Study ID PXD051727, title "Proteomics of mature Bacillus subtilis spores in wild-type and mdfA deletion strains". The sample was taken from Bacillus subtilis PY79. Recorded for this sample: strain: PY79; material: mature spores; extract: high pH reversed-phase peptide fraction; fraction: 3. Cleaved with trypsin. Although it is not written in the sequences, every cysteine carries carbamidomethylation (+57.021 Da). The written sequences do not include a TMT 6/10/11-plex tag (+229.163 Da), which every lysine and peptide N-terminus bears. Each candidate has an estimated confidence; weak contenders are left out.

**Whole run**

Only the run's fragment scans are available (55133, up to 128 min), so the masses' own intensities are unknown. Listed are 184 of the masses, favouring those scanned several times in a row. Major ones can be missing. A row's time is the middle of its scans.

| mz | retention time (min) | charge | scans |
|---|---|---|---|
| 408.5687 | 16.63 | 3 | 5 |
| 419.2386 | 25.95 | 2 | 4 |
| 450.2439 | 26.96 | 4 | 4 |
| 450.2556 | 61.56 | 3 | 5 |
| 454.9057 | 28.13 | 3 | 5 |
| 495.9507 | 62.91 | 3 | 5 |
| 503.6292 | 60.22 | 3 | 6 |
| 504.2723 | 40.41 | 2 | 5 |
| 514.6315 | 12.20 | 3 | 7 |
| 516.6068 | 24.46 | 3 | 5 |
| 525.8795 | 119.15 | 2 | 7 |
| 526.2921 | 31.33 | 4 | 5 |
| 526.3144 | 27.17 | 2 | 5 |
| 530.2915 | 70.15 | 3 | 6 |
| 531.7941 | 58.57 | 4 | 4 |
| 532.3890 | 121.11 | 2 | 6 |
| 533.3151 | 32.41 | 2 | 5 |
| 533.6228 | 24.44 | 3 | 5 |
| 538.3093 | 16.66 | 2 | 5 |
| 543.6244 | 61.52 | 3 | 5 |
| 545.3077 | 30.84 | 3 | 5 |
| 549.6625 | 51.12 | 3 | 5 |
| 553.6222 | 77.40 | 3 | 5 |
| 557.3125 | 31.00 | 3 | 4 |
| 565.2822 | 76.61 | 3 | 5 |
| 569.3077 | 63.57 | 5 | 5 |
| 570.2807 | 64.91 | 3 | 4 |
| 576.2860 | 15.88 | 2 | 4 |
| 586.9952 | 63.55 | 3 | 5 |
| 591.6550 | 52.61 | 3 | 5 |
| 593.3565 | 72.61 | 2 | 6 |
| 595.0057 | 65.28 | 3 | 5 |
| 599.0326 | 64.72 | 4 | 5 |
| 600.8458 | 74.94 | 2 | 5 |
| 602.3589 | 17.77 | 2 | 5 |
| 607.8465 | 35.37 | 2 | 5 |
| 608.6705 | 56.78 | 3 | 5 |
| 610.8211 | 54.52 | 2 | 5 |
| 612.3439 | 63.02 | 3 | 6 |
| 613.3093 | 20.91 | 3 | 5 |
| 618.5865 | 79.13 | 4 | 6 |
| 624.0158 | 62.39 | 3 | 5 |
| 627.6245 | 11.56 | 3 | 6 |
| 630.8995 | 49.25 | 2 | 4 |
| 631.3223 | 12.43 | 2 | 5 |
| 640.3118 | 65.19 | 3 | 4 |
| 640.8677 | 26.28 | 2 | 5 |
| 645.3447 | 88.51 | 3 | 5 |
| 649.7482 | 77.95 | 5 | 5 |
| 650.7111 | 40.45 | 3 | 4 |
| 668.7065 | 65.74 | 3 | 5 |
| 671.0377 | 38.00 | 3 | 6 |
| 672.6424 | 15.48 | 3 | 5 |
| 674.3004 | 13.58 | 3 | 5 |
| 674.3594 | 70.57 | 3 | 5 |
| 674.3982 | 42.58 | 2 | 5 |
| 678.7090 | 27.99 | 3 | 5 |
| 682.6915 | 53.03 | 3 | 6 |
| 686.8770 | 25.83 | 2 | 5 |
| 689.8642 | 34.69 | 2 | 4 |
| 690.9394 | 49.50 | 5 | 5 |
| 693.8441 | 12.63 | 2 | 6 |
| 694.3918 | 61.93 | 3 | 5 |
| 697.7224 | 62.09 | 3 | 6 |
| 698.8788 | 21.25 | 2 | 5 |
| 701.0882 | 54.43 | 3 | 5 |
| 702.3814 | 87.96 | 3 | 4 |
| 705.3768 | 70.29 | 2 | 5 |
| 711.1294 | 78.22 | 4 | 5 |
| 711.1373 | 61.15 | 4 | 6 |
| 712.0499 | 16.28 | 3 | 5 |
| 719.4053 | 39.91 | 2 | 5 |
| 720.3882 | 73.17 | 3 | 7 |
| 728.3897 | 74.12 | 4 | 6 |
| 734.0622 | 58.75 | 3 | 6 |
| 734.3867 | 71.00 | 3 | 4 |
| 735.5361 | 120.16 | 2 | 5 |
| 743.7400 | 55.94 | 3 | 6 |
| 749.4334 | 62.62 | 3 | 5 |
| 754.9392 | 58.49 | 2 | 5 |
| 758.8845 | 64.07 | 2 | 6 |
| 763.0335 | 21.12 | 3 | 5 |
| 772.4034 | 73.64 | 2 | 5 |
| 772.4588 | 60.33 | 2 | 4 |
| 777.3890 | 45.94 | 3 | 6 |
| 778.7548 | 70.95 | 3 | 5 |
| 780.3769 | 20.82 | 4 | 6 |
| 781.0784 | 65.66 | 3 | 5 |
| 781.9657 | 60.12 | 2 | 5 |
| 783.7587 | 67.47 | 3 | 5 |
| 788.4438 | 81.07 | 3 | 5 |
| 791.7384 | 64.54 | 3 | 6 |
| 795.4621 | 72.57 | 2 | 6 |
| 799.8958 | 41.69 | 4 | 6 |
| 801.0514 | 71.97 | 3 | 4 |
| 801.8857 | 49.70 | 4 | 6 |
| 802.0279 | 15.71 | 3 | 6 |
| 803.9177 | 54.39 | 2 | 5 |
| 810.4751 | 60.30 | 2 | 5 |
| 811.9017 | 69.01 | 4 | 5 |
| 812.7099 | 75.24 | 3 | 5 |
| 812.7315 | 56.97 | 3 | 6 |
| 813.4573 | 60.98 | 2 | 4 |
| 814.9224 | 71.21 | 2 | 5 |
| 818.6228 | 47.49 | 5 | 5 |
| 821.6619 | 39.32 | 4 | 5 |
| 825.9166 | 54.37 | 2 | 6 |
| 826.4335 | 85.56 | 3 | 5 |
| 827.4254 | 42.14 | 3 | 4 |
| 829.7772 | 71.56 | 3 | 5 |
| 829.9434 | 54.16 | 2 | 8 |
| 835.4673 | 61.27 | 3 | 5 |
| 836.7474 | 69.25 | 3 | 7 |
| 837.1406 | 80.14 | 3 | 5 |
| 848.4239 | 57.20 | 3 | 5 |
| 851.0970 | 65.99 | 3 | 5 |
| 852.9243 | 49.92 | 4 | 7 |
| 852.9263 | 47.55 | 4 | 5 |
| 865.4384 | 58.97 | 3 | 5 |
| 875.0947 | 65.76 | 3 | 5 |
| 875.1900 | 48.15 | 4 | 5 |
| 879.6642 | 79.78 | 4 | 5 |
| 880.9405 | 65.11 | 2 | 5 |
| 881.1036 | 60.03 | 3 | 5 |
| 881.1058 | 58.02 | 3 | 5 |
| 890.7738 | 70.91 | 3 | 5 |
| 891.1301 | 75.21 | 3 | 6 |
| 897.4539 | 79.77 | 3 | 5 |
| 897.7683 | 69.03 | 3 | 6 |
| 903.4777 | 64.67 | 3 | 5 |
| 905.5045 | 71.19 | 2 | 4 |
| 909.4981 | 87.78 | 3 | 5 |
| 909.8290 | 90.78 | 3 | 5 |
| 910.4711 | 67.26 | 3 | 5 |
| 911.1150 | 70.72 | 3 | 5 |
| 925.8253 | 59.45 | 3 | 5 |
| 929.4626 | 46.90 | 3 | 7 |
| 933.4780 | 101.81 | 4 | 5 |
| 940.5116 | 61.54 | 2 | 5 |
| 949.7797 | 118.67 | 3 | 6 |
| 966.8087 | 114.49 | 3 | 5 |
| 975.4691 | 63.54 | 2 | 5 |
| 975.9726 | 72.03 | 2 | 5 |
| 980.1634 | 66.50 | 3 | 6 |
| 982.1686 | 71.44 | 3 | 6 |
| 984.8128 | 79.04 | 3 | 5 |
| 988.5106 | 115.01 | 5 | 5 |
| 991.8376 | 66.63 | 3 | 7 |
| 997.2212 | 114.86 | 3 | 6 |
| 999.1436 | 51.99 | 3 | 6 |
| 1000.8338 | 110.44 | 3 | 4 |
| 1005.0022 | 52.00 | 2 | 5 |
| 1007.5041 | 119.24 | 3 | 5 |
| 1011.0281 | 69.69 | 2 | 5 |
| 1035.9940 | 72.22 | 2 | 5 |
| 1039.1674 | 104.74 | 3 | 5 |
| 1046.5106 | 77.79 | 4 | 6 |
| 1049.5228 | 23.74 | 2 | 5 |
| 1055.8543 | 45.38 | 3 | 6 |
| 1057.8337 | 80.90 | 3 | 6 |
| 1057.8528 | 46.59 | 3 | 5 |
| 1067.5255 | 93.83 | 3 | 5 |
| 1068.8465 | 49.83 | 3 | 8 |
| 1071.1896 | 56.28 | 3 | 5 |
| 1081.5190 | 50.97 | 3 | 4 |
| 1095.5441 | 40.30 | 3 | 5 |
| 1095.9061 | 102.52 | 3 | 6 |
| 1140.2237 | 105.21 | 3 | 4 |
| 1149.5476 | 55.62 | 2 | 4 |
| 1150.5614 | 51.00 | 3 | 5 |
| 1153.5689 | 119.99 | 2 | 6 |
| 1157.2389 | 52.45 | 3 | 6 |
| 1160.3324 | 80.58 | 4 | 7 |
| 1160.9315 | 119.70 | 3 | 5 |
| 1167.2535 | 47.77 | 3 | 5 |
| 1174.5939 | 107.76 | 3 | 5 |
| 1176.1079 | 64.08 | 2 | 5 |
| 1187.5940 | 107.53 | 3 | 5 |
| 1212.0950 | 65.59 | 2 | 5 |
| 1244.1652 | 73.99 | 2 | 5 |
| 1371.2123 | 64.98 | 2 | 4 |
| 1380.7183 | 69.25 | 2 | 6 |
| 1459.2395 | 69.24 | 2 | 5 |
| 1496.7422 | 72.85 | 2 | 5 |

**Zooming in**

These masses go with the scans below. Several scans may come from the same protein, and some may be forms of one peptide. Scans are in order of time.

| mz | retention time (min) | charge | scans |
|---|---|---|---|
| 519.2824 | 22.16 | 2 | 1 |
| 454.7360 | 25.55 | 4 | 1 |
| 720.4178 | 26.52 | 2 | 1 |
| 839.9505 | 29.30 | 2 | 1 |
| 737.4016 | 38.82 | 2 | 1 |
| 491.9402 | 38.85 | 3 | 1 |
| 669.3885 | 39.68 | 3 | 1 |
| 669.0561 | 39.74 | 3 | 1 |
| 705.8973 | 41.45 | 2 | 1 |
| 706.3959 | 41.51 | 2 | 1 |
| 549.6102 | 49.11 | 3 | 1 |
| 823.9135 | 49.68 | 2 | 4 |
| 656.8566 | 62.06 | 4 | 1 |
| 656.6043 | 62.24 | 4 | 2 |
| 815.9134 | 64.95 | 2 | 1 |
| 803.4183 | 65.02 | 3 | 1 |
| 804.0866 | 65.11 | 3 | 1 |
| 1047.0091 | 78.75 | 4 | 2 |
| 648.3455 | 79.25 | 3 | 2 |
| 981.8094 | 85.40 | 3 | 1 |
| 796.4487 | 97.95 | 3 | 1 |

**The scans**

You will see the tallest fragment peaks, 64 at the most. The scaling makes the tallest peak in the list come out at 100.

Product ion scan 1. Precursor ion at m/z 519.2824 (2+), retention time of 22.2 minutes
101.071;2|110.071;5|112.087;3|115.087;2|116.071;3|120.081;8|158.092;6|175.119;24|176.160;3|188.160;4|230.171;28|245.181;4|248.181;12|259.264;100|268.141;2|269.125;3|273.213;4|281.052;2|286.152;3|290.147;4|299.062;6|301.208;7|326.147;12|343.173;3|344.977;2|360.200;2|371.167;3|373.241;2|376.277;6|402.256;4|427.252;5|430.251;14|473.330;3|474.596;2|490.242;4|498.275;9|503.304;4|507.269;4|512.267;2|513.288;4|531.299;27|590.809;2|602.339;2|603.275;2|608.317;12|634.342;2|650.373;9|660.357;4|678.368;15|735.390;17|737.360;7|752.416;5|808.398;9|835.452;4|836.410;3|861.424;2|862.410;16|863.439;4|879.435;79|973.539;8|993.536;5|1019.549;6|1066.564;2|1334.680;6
Suggested sequence: AETFGQR
Estimated probability: 99%
Could also be: -
Protein: Ribosomal RNA small subunit methyltransferase G (rsmG, P25813)
Peak assignments:
101.071: Q immonium
112.087: R-NH3 immonium
120.081: F immonium
158.092: y1-NH3+
175.119: y1+
230.171: intact tag
273.213: a1+
286.152: y2-NH3+
301.208: b1+
343.173: y3-NH3+
360.200: y3+
402.256: a2+
430.251: b2+
490.242: y4-NH3+
503.304: a3+
507.269: y4+
513.288: b3-H2O+
531.299: b3+
608.317: y5+
650.373: a4+
660.357: b4-H2O+
678.368: b4+
735.390: b5+
737.360: y6+

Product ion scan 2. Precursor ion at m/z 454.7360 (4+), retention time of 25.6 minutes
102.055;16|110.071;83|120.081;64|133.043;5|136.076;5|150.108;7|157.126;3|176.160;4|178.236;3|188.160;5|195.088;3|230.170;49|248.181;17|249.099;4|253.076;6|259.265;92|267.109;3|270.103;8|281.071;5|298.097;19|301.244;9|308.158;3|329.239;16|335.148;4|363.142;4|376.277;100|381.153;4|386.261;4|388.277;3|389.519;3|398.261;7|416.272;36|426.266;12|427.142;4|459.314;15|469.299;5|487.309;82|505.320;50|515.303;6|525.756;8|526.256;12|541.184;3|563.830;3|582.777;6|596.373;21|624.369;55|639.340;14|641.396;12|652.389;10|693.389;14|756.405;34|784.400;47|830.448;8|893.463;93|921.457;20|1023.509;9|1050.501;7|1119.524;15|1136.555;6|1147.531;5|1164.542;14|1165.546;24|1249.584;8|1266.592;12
Suggested sequence: VSAHCHENFEK
Estimated probability: 99%
Could also be: -
Protein: Spore germination lipase LipC (lipC, P42969)
Peak assignments:
102.055: E immonium
110.071: H immonium
120.081: F immonium
133.043: C(cam) immonium
230.170: intact tag
249.099: HE-H2O internal
267.109: HE internal
270.103: HC-CO internal
298.097: HC internal
301.244: a1+
329.239: b1+
363.142: HEN-H2O internal
376.277: y1+
381.153: HEN internal
388.277: a2+
398.261: b2-H2O+
416.272: b2+
427.142: CHE internal
459.314: a3+
469.299: b3-H2O+
487.309: b3+
505.320: y2+
525.756: b7++
541.184: CHEN internal
582.777: b8++
596.373: a4+
624.369: b4+
652.389: y3+
756.405: a5+
784.400: b5+
893.463: a6+
921.457: b6+
1050.501: b7+
1136.555: a8+
1164.542: b8+

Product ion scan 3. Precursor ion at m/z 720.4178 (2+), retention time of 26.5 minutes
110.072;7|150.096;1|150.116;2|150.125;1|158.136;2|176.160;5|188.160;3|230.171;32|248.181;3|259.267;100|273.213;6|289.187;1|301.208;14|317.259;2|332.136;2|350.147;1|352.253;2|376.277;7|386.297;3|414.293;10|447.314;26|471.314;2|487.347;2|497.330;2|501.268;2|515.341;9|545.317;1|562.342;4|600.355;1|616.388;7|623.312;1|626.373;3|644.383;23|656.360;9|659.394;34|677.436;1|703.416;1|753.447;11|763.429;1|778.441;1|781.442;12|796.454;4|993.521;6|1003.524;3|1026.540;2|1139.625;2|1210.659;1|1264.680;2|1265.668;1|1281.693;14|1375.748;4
Suggested sequence: ALTEHPDAK
Estimated probability: 99%
Could also be: -
Protein: Arginine decarboxylase (speA, P21885)
Peak assignments:
110.072: H immonium
230.171: intact tag
273.213: a1+
301.208: b1+
350.147: HPD internal
376.277: y1+
386.297: a2+
414.293: b2+
447.314: y2+
487.347: a3+
497.330: b3-H2O+
515.341: b3+
545.317: y3-NH3+
562.342: y3+
616.388: a4+
626.373: b4-H2O+
644.383: b4+
659.394: y4+
753.447: a5+
763.429: b5-H2O+
778.441: y5-H2O+
781.442: b5+
796.454: y5+
993.521: b7+
1026.540: y7+
1139.625: y8+

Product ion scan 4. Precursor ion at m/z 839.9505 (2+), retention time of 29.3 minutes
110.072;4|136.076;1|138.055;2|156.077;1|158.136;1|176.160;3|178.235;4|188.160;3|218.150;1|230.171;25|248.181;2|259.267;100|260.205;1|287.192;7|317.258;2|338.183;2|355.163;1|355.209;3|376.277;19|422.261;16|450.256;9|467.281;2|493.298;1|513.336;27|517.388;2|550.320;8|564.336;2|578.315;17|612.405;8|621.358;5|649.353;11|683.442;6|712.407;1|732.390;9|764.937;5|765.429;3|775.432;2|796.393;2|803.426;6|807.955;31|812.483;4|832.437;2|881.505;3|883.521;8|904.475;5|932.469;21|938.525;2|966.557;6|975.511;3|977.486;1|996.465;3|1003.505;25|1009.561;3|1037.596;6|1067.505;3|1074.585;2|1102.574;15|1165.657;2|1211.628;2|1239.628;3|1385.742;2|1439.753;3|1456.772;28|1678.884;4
Suggested sequence: GYQAM(ox)AEAVHK
Estimated probability: 99%
Could also be: -
Protein: Spore germination lipase LipC (lipC, P42969)
Peak assignments:
110.072: H immonium
136.076: Y immonium
230.171: intact tag
287.192: b1+
376.277: y1+
422.261: a2+
450.256: b2+
513.336: y2+
550.320: a3+
578.315: b3+
612.405: y3+
621.358: a4+
649.353: b4+
683.442: y4+
732.390: b5-CH4SO+
796.393: b5+
803.426: b6-CH4SO+
807.955: precursor-CH4SO++
812.483: y5+
883.521: y6+
932.469: b7-CH4SO+
966.557: y7-CH4SO+
996.465: b7+
1003.505: b8-CH4SO+
1037.596: y8-CH4SO+
1067.505: b8+
1102.574: b9-CH4SO+
1165.657: y9-CH4SO+
1239.628: b10-CH4SO+

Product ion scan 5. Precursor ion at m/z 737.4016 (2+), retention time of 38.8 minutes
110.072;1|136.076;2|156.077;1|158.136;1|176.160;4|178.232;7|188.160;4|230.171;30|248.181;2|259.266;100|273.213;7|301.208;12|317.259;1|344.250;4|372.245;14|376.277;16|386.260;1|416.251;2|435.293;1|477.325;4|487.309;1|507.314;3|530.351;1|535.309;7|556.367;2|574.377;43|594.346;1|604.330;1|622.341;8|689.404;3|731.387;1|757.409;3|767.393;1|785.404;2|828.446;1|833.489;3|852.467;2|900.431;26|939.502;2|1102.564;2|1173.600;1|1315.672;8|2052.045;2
Suggested sequence: AAYSYDPTK
Estimated probability: 99%
Could also be: -
Protein: Arginine decarboxylase (speA, P21885)
Peak assignments:
136.076: Y immonium
230.171: intact tag
273.213: a1+
301.208: b1+
344.250: a2+
372.245: b2+
376.277: y1+
477.325: y2+
507.314: a3+
535.309: b3+
556.367: y3-H2O+
574.377: y3+
594.346: a4+
604.330: b4-H2O+
622.341: b4+
689.404: y4+
757.409: a5+
767.393: b5-H2O+
785.404: b5+
852.467: y5+
900.431: b6+
939.502: y6+
1102.564: y7+
1173.600: y8+

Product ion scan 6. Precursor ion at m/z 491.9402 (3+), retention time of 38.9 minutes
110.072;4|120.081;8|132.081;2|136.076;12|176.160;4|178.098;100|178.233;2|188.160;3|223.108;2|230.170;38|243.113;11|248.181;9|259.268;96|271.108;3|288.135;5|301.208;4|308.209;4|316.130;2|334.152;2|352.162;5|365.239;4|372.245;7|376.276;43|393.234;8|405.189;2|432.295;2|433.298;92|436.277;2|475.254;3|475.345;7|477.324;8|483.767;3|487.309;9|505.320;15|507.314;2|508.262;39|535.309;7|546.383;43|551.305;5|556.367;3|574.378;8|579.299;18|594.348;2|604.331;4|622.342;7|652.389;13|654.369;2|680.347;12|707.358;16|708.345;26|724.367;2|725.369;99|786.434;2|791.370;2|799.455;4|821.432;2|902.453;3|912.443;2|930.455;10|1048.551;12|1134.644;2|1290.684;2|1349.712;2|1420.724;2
Same neutral mass as scan 5, in a different charge state and at about the same time. Recurring here: scan 5's b1+, b2+, b3+, b4+, y1+, y2+ and y3+.
Suggested sequence: AAYSYDPTK
Estimated probability: 90%
Could also be: -
Protein: Arginine decarboxylase (speA, P21885)
Peak assignments:
136.076: Y immonium
230.170: intact tag
301.208: b1+
372.245: b2+
376.276: y1+
477.324: y2+
507.314: a3+
535.309: b3+
556.367: y3-H2O+
574.378: y3+
594.348: a4+
604.331: b4-H2O+
622.342: b4+

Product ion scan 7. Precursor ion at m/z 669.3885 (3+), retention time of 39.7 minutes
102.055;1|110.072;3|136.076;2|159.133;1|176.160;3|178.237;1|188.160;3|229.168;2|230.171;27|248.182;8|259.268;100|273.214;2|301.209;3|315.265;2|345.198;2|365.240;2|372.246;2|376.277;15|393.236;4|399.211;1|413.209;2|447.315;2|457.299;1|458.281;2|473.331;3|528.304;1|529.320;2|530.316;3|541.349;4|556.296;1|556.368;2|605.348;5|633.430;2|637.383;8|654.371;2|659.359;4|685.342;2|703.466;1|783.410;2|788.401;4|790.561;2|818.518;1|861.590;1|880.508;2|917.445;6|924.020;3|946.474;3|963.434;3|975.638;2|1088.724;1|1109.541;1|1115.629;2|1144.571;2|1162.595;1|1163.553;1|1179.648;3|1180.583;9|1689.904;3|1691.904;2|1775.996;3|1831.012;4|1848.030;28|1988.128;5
Suggested sequence: AASAEEELNAGKK at M+1
Estimated probability: 90%
Could also be: -
Protein: Ribosomal RNA small subunit methyltransferase G (rsmG, P25813)
Peak assignments:
102.055: E immonium
230.171: intact tag
273.214: a1+
301.209: b1+
372.246: b2+
376.277: y1+
530.316: b4+
659.359: b5+
788.401: b6+
790.561: y3+
861.590: y4+
917.445: b7+
975.638: y5+
1088.724: y6+
1144.571: b9+

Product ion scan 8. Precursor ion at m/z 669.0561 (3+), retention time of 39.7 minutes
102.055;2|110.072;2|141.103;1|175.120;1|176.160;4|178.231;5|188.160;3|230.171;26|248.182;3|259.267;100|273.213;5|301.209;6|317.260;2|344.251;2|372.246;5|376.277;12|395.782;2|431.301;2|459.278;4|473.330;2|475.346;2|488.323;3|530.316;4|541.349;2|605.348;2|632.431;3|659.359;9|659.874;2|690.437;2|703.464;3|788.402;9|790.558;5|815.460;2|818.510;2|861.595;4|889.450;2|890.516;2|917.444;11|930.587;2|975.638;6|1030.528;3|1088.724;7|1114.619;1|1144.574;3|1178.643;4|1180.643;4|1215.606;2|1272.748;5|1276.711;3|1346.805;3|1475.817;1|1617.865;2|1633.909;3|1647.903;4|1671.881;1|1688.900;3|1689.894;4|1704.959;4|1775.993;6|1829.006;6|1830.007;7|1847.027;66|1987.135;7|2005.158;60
Suggested sequence: AASAEEELNAGKK
Estimated probability: 99%
Could also be: -
Protein: Ribosomal RNA small subunit methyltransferase G (rsmG, P25813)
Peak assignments:
102.055: E immonium
230.171: intact tag
273.213: a1+
301.209: b1+
344.251: a2+
372.246: b2+
376.277: y1+
395.782: y3++
431.301: y4++
459.278: b3+
488.323: y5++
530.316: b4+
659.359: b5+
788.402: b6+
790.558: y3+
861.595: y4+
889.450: a7+
917.444: b7+
975.638: y5+
1030.528: b8+
1088.724: y6+
1144.574: b9+
1215.606: b10+
1346.805: y8+
1633.909: y11+
1704.959: y12+
2005.158: precursor+

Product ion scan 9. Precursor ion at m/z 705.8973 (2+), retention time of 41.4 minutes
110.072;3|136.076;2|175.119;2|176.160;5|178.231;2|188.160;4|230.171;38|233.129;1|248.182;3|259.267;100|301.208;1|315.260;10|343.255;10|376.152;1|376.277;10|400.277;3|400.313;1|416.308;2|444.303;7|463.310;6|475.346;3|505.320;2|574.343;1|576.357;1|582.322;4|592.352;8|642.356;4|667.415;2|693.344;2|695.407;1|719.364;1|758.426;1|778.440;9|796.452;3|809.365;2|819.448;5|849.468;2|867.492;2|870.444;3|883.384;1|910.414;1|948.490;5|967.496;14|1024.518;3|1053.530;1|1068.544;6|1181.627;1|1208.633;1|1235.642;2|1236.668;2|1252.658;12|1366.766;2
Suggested sequence: ITPYDESK
Estimated probability: 99%
Could also be: -
Protein: Putative PTS system EIIBC component YbbF (ybbF, Q797S1)
Peak assignments:
136.076: Y immonium
230.171: intact tag
315.260: a1+
343.255: b1+
376.152: PYD internal
376.277: y1+
416.308: a2+
444.303: b2+
463.310: y2+
574.343: y3-H2O+
592.352: y3+
819.448: b5+
870.444: y5+
948.490: b6+
967.496: y6+
1068.544: y7+

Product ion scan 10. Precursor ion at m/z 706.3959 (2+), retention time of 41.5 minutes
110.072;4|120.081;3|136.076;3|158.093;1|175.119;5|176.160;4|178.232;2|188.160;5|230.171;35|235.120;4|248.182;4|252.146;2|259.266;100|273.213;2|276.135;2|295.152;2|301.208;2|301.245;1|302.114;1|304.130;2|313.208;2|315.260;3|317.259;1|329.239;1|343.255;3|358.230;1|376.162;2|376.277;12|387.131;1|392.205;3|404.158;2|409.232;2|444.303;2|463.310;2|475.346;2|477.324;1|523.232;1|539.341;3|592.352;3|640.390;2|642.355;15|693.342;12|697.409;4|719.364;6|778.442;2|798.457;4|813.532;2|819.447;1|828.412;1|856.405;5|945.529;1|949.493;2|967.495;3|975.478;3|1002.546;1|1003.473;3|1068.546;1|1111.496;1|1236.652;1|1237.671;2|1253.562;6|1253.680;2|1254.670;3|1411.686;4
Suggested sequence: ITPYDESK at M+1
Estimated probability: 70%
Could also be: -
Protein: Putative PTS system EIIBC component YbbF (ybbF, Q797S1), if the peptide is right
Peak assignments:
136.076: Y immonium
230.171: intact tag
315.260: a1+
343.255: b1+
376.277: y1+
444.303: b2+
463.310: y2+
592.352: y3+
819.447: b5+
949.493: y6-H2O+
967.495: y6+
1068.546: y7+

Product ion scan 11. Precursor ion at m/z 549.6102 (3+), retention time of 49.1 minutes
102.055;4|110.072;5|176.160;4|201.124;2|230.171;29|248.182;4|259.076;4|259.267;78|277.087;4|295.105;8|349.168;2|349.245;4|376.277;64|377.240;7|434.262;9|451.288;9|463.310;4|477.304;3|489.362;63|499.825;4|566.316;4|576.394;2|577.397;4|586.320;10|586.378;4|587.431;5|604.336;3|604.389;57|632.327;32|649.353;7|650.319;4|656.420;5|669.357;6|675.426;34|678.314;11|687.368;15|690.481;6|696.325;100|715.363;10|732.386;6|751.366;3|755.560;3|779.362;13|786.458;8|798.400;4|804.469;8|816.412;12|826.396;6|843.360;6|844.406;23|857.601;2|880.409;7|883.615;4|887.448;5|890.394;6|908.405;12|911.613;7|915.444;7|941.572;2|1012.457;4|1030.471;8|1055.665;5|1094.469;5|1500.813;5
Suggested sequence: FGDM(ox)M(ox)EADLK
Estimated probability: 99%
Could also be: -
Protein: Spore germination lipase LipC (lipC, P42969)
Peak assignments:
102.055: E immonium
230.171: intact tag
259.076: M(ox)E-H2O internal
277.087: M(ox)E internal
349.245: a1+
376.277: y1+
377.240: b1+
434.262: b2+
489.362: y2+
586.378: y3-H2O+
604.389: y3+
632.327: b4-CH4SO+
675.426: y4+
678.314: b4-H2O+
696.325: b4+
779.362: b5-CH4SO+
786.458: y5-H2O+
804.469: y5+
843.360: b5+
908.405: b6-CH4SO+
1094.469: b8-CH4SO+

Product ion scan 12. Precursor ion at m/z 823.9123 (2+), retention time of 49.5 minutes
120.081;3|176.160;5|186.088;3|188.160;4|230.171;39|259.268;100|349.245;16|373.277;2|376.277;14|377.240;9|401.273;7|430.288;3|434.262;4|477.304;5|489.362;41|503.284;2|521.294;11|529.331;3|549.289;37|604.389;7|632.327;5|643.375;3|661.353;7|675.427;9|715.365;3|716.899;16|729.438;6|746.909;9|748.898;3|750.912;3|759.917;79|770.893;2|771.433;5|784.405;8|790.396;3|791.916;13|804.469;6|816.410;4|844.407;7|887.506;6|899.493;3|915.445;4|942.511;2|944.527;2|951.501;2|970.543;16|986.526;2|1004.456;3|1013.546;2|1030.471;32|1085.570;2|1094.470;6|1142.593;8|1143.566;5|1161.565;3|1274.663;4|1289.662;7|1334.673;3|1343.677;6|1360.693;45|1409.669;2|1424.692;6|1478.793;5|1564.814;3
Same neutral mass as scan 11, at another charge and at about the same time. The peaks in common include scan 11's b1+, b2+, y1+, y2+, y3+, y4+ and y5+.
Suggested sequence: FGDM(ox)M(ox)EADLK
Estimated probability: 99%
Could also be: -
Protein: Spore germination lipase LipC (lipC, P42969)
Peak assignments:
120.081: F immonium
230.171: intact tag
349.245: a1+
376.277: y1+
377.240: b1+
434.262: b2+
489.362: y2+
521.294: a3+
549.289: b3+
604.389: y3+
632.327: b4-CH4SO+
675.427: y4+
791.916: precursor-CH4SO++
804.469: y5+
887.506: y6-CH4SO+
951.501: y6+
1094.470: b8-CH4SO+

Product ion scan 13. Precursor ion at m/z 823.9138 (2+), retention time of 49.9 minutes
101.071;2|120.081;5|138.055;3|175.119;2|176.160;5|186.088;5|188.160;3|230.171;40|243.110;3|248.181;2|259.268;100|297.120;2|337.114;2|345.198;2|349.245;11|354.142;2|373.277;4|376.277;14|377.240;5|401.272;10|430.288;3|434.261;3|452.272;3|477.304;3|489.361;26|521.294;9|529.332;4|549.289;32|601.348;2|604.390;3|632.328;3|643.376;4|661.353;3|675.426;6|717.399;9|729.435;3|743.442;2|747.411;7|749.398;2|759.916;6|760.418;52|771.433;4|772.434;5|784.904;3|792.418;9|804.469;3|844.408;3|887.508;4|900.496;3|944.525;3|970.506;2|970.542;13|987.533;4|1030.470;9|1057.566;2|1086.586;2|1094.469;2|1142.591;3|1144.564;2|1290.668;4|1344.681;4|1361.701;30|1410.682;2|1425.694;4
Same precursor as scan 12 and at about the same time. Recurring here: scan 12's b1+, b2+, b3+, y1+, y2+, y3+, y4+ and y5+.
Suggested sequence: FGDM(ox)M(ox)EADLK
Estimated probability: 99%
Could also be: -
Protein: Spore germination lipase LipC (lipC, P42969)
Peak assignments:
120.081: F immonium
230.171: intact tag
349.245: a1+
376.277: y1+
377.240: b1+
434.261: b2+
489.361: y2+
521.294: a3+
549.289: b3+
604.390: y3+
632.328: b4-CH4SO+
675.426: y4+
804.469: y5+
887.508: y6-CH4SO+
1094.469: b8-CH4SO+

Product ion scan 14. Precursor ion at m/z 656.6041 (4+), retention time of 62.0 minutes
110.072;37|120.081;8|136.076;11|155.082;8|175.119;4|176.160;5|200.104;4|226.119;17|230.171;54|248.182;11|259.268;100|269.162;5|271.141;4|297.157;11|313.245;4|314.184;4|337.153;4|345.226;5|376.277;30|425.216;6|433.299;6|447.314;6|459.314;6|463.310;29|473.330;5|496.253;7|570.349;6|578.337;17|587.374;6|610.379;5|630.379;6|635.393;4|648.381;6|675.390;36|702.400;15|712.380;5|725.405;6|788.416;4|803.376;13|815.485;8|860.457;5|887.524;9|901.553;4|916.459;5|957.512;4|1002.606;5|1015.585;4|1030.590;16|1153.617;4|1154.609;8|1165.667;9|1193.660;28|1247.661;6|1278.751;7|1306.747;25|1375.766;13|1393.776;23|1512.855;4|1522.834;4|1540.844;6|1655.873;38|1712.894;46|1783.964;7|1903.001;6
Suggested sequence: GKEQEYLSFDGVHPN(deam)SK
Estimated probability: 99%
Could also be: -
Protein: Spore germination lipase LipC (lipC, P42969)
Peak assignments:
110.072: H immonium
120.081: F immonium
136.076: Y immonium
230.171: intact tag
376.277: y1+
463.310: y2+
578.337: y3+
675.390: y4+
901.553: b4+
1002.606: a5+
1030.590: b5+
1165.667: a6+
1193.660: b6+
1278.751: a7+
1306.747: b7+
1375.766: b8-H2O+
1393.776: b8+
1512.855: a9+
1522.834: b9-H2O+
1540.844: b9+
1655.873: b10+
1712.894: b11+

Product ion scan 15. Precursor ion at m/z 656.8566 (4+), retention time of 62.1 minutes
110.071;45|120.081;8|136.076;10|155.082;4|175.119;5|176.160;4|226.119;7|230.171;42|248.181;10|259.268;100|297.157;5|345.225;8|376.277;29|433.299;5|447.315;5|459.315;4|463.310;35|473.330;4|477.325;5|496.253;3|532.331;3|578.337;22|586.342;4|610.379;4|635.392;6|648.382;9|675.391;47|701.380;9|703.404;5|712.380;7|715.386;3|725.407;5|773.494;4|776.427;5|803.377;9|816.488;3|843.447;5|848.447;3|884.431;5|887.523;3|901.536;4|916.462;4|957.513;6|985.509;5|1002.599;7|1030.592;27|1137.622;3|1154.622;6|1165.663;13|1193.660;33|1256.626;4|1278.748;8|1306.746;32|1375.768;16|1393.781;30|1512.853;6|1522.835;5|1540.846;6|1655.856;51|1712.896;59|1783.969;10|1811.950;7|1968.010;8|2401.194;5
Suggested sequence: GKEQEYLSFDGVHPN(deam)SK at M+1
Estimated probability: 90%
Could also be: -
Protein: Spore germination lipase LipC (lipC, P42969)
Peak assignments:
110.071: H immonium
120.081: F immonium
136.076: Y immonium
230.171: intact tag
376.277: y1+
463.310: y2+
578.337: y3+
675.391: y4+
773.494: b3+
1002.599: a5+
1030.592: b5+
1165.663: a6+
1193.660: b6+
1278.748: a7+
1306.746: b7+
1375.768: b8-H2O+
1393.781: b8+
1512.853: a9+
1522.835: b9-H2O+
1540.846: b9+
1712.896: b11+
1783.969: a12+
1811.950: b12+

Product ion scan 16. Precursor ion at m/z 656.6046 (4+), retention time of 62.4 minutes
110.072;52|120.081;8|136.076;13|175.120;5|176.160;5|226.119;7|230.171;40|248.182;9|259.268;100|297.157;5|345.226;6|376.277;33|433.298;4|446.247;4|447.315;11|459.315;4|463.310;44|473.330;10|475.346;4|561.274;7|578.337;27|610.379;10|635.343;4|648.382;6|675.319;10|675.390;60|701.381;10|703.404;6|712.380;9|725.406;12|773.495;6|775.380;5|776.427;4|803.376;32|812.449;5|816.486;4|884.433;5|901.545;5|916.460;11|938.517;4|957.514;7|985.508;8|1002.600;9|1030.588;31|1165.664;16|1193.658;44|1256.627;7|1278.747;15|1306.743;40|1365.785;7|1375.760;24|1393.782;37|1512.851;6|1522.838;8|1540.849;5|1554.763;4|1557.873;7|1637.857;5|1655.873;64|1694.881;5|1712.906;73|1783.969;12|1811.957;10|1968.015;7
Same precursor as scan 14 and at about the same time. Recurring here: that scan's b8+, b9+, b10+, b11+, y1+, y2+, y3+ and y4+.
Suggested sequence: GKEQEYLSFDGVHPN(deam)SK
Estimated probability: 99%
Could also be: -
Protein: Spore germination lipase LipC (lipC, P42969)
Peak assignments:
110.072: H immonium
120.081: F immonium
136.076: Y immonium
230.171: intact tag
376.277: y1+
463.310: y2+
578.337: y3+
675.390: y4+
773.495: b3+
812.449: y5+
901.545: b4+
1002.600: a5+
1030.588: b5+
1165.664: a6+
1193.658: b6+
1278.747: a7+
1306.743: b7+
1365.785: a8+
1375.760: b8-H2O+
1393.782: b8+
1512.851: a9+
1522.838: b9-H2O+
1540.849: b9+
1637.857: b10-H2O+
1655.873: b10+
1694.881: b11-H2O+
1712.906: b11+
1783.969: a12+
1811.957: b12+

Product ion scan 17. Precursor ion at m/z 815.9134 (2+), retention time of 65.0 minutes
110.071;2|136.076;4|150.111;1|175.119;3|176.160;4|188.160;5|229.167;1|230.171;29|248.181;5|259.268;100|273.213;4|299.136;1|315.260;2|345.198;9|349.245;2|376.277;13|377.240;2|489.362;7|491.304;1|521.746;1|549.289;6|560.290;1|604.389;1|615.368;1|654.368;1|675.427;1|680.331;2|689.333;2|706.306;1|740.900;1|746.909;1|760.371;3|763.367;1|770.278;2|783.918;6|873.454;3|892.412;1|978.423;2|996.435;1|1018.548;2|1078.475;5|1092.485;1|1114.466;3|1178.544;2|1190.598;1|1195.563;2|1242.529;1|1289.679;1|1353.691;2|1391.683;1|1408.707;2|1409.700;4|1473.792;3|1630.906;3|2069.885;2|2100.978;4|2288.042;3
Against scan 11, the neutral mass is about 16.00 Da lighter. The peaks in common include that scan's b1+, y1+, y2+, y3+ and y4+. Shifted by that mass: that scan's b4+ to 680.331.
Suggested sequence: FGDMM(ox)EADLK
Estimated probability: 90%
Could also be: -
Protein: Spore germination lipase LipC (lipC, P42969)
Peak assignments:
230.171: intact tag
349.245: a1+
376.277: y1+
377.240: b1+
489.362: y2+
549.289: b3+
604.389: y3+
675.427: y4+
680.331: b4+
763.367: b5-CH4SO+
783.918: precursor-CH4SO++
892.412: b6-CH4SO+
1018.548: y7-CH4SO+
1078.475: b8-CH4SO+
1190.598: y9-CH4SO+

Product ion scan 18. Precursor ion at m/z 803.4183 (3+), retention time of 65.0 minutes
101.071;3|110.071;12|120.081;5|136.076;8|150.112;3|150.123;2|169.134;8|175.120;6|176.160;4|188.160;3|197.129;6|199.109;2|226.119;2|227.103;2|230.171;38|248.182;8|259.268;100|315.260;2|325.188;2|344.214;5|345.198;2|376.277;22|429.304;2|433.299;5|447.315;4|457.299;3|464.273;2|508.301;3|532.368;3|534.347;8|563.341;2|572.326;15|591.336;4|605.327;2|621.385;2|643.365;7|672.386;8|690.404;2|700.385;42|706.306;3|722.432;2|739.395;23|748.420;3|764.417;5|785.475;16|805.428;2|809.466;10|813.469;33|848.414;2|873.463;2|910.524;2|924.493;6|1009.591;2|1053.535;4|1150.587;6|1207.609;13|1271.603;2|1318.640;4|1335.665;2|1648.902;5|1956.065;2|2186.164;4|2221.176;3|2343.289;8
Suggested sequence: NLDAGLPVQGPEDSTLHM(ox)IR
Estimated probability: 99%
Could also be: -
Protein: Arginine decarboxylase (speA, P21885)
Peak assignments:
101.071: Q immonium
110.071: H immonium
175.120: y1+
230.171: intact tag
325.188: PVQ internal
344.214: b1+
429.304: a2+
457.299: b2+
508.301: y4-CH4SO+
572.326: b3+
621.385: y5-CH4SO+
643.365: b4+
672.386: a5+
700.385: b5+
722.432: y6-CH4SO+
785.475: a6+
809.466: y7-CH4SO+
813.469: b6+
873.463: y7+
910.524: b7+
924.493: y8-CH4SO+
1009.591: b8+
1053.535: y9-CH4SO+
1150.587: y10-CH4SO+
1207.609: y11-CH4SO+
1271.603: y11+
1335.665: y12-CH4SO+

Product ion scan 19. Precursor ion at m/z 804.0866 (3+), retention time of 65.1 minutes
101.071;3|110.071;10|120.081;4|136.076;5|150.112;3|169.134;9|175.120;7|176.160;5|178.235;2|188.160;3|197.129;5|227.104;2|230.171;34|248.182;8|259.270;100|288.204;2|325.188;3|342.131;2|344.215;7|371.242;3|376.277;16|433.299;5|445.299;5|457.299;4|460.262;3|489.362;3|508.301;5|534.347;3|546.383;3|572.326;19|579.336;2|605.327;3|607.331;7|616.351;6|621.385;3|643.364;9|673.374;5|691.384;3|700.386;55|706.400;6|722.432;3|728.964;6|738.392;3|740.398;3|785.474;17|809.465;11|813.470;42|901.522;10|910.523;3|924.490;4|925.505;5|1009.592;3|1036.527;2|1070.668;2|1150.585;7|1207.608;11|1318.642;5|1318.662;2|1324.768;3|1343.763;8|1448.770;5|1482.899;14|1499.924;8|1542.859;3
Suggested sequence: NLDAGLPVQGPEDSTLHM(ox)IR at M+2
Estimated probability: 95%
Could also be: -
Protein: Arginine decarboxylase (speA, P21885)
Peak assignments:
101.071: Q immonium
110.071: H immonium
175.120: y1+
230.171: intact tag
288.204: y2+
325.188: PVQ internal
342.131: PED internal
344.215: b1+
371.242: y3-CH4SO+
457.299: b2+
508.301: y4-CH4SO+
572.326: b3+
621.385: y5-CH4SO+
643.364: b4+
700.386: b5+
722.432: y6-CH4SO+
785.474: a6+
809.465: y7-CH4SO+
813.470: b6+
910.523: b7+
924.490: y8-CH4SO+
1009.592: b8+
1150.585: y10-CH4SO+
1207.608: y11-CH4SO+

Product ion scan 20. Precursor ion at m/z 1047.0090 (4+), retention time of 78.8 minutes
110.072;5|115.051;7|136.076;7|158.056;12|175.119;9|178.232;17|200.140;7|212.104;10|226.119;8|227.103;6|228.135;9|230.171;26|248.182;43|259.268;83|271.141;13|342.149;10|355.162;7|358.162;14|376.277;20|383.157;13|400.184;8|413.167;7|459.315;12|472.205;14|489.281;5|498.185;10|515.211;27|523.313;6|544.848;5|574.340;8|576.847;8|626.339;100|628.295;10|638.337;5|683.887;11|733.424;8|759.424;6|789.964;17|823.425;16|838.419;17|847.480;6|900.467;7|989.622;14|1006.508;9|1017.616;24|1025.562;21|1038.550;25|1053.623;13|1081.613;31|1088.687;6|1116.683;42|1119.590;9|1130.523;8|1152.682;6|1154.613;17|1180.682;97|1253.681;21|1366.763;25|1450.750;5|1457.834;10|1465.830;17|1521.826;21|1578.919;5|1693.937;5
Suggested sequence: no confident match

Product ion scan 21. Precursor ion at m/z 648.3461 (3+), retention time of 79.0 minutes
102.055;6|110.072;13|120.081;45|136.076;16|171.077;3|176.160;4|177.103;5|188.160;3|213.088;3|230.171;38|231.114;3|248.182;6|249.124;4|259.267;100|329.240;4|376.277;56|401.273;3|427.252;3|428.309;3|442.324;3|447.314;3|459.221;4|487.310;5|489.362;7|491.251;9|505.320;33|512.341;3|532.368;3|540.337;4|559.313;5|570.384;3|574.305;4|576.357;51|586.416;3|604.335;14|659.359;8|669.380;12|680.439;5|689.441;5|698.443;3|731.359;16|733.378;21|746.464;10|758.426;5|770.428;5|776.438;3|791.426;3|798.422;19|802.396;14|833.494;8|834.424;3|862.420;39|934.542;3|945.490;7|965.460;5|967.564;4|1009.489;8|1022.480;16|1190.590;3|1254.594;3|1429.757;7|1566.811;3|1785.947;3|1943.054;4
Suggested sequence: M(ox)NIEEFTSGLAEK
Estimated probability: 99%
Could also be: -
Protein: Ribosomal RNA small subunit methyltransferase G (rsmG, P25813)
Peak assignments:
102.055: E immonium
120.081: F immonium
230.171: intact tag
231.114: FT-H2O internal
249.124: FT internal
376.277: y1+
427.252: b2-CH4SO+
487.310: y2-H2O+
491.251: b2+
505.320: y2+
540.337: b3-CH4SO+
576.357: y3+
604.335: b3+
669.380: b4-CH4SO+
689.441: y4+
733.378: b4+
746.464: y5+
798.422: b5-CH4SO+
833.494: y6+
834.424: a5+
862.420: b5+
934.542: y7+
945.490: b6-CH4SO+
1009.489: b6+
1190.590: b9-CH4SO+
1254.594: b9+

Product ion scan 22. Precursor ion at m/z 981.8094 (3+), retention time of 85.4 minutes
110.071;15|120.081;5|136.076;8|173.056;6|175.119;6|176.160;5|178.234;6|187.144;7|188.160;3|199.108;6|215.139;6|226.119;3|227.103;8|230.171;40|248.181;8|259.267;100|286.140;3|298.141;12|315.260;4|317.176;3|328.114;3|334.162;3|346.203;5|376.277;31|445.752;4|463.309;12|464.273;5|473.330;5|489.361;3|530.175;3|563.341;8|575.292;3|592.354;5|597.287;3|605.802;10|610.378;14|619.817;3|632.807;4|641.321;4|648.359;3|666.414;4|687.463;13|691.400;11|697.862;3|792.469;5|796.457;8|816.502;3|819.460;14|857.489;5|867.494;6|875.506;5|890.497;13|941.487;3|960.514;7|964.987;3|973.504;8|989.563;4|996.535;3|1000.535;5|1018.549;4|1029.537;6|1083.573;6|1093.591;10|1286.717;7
Suggested sequence: SFVQQAVM(ox)VTN(deam)GFEEGDQEQAILR at M+1
Estimated probability: 85%
Could also be: -
Protein: Uncharacterized protein YizC (yizC, C0H3Y5)
Peak assignments:
120.081: F immonium
175.119: y1+
230.171: intact tag
464.273: b2+
563.341: b3+
691.400: b4+
819.460: b5+
857.489: y7+
890.497: b6+
989.563: b7+
1029.537: y9+

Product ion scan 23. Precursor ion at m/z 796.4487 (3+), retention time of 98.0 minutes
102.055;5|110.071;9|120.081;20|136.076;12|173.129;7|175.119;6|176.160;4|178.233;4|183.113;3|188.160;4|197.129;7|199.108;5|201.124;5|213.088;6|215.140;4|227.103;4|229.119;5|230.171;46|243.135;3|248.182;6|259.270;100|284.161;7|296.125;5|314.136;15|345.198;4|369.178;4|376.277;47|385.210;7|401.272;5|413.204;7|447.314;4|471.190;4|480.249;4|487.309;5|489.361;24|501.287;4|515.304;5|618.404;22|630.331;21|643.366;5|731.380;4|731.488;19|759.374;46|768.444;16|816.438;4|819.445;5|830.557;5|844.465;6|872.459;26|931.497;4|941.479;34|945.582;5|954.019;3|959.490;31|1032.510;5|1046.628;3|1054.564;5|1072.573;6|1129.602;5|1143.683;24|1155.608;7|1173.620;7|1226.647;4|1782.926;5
Suggested sequence: DGLDELSITAPTDVIELK
Estimated probability: 99%
Could also be: -
Protein: Anthranilate phosphoribosyltransferase (trpD, P03947)
Peak assignments:
102.055: E immonium
173.129: LS-CO internal
183.113: LS-H2O internal
197.129: IT-H2O internal
199.108: PT internal
201.124: LS internal
215.140: IT internal
229.119: LD internal
230.171: intact tag
243.135: EL internal
296.125: PTD-H2O internal
314.136: PTD internal
345.198: b1+
376.277: y1+
413.204: PTDV internal
487.309: a3+
489.361: y2+
515.304: b3+
618.404: y3+
630.331: b4+
731.380: a5+
731.488: y4+
759.374: b5+
830.557: y5+
844.465: a6+
872.459: b6+
931.497: a7+
941.479: b7-H2O+
945.582: y6+
959.490: b7+
1046.628: y7+
1054.564: b8-H2O+
1072.573: b8+
1143.683: y8+
1155.608: b9-H2O+
1173.620: b9+
1226.647: b10-H2O+

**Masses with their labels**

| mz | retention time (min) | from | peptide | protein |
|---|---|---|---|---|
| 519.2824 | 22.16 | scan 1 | AETFGQR | rsmG |
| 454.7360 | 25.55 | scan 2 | VSAHCHENFEK | lipC |
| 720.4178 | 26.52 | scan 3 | ALTEHPDAK | speA |
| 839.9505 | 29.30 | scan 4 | GYQAM(ox)AEAVHK | lipC |
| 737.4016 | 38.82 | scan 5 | AAYSYDPTK | speA |
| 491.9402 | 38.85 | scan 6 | AAYSYDPTK | speA |
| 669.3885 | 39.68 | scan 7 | AASAEEELNAGKK at M+1 | rsmG |
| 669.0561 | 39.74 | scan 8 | AASAEEELNAGKK | rsmG |
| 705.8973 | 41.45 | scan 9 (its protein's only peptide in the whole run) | ITPYDESK | ybbF (rests on one peptide) |
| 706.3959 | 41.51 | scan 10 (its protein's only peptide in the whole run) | ITPYDESK at M+1 (uncertain) | ybbF, if the peptide is right (rests on one peptide) |
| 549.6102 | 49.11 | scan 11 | FGDM(ox)M(ox)EADLK | lipC |
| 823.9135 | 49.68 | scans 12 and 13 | FGDM(ox)M(ox)EADLK | lipC |
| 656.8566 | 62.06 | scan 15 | GKEQEYLSFDGVHPN(deam)SK at M+1 | lipC |
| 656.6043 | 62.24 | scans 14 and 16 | GKEQEYLSFDGVHPN(deam)SK | lipC |
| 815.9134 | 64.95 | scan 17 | FGDMM(ox)EADLK | lipC |
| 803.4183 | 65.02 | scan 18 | NLDAGLPVQGPEDSTLHM(ox)IR | speA |
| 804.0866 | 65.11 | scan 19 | NLDAGLPVQGPEDSTLHM(ox)IR at M+2 | speA |
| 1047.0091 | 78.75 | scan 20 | unassigned | - |
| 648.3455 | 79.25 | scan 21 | M(ox)NIEEFTSGLAEK | rsmG |
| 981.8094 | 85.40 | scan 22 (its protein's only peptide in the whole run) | SFVQQAVM(ox)VTN(deam)GFEEGDQEQAILR at M+1 | yizC (rests on one peptide) |
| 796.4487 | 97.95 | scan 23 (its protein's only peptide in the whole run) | DGLDELSITAPTDVIELK | trpD (rests on one peptide) |

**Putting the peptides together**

- Scans 1, 7, 8 and 21: 3 peptides of Ribosomal RNA small subunit methyltransferase G (rsmG, P25813). These scans cover residues 1-13, 128-134 and 174-186 of its 239 residues.
- Scans 2, 4, 11, 12, 13, 14, 15, 16 and 17: 4 peptides of Spore germination lipase LipC (lipC, P42969). These scans cover residues 29-38, 103-113 and 177-204 of its 213 residues.
- Scans 3, 5, 6, 18 and 19: 3 peptides of Arginine decarboxylase (speA, P21885). These scans cover residues 154-162, 316-324 and 462-481 of its 490 residues.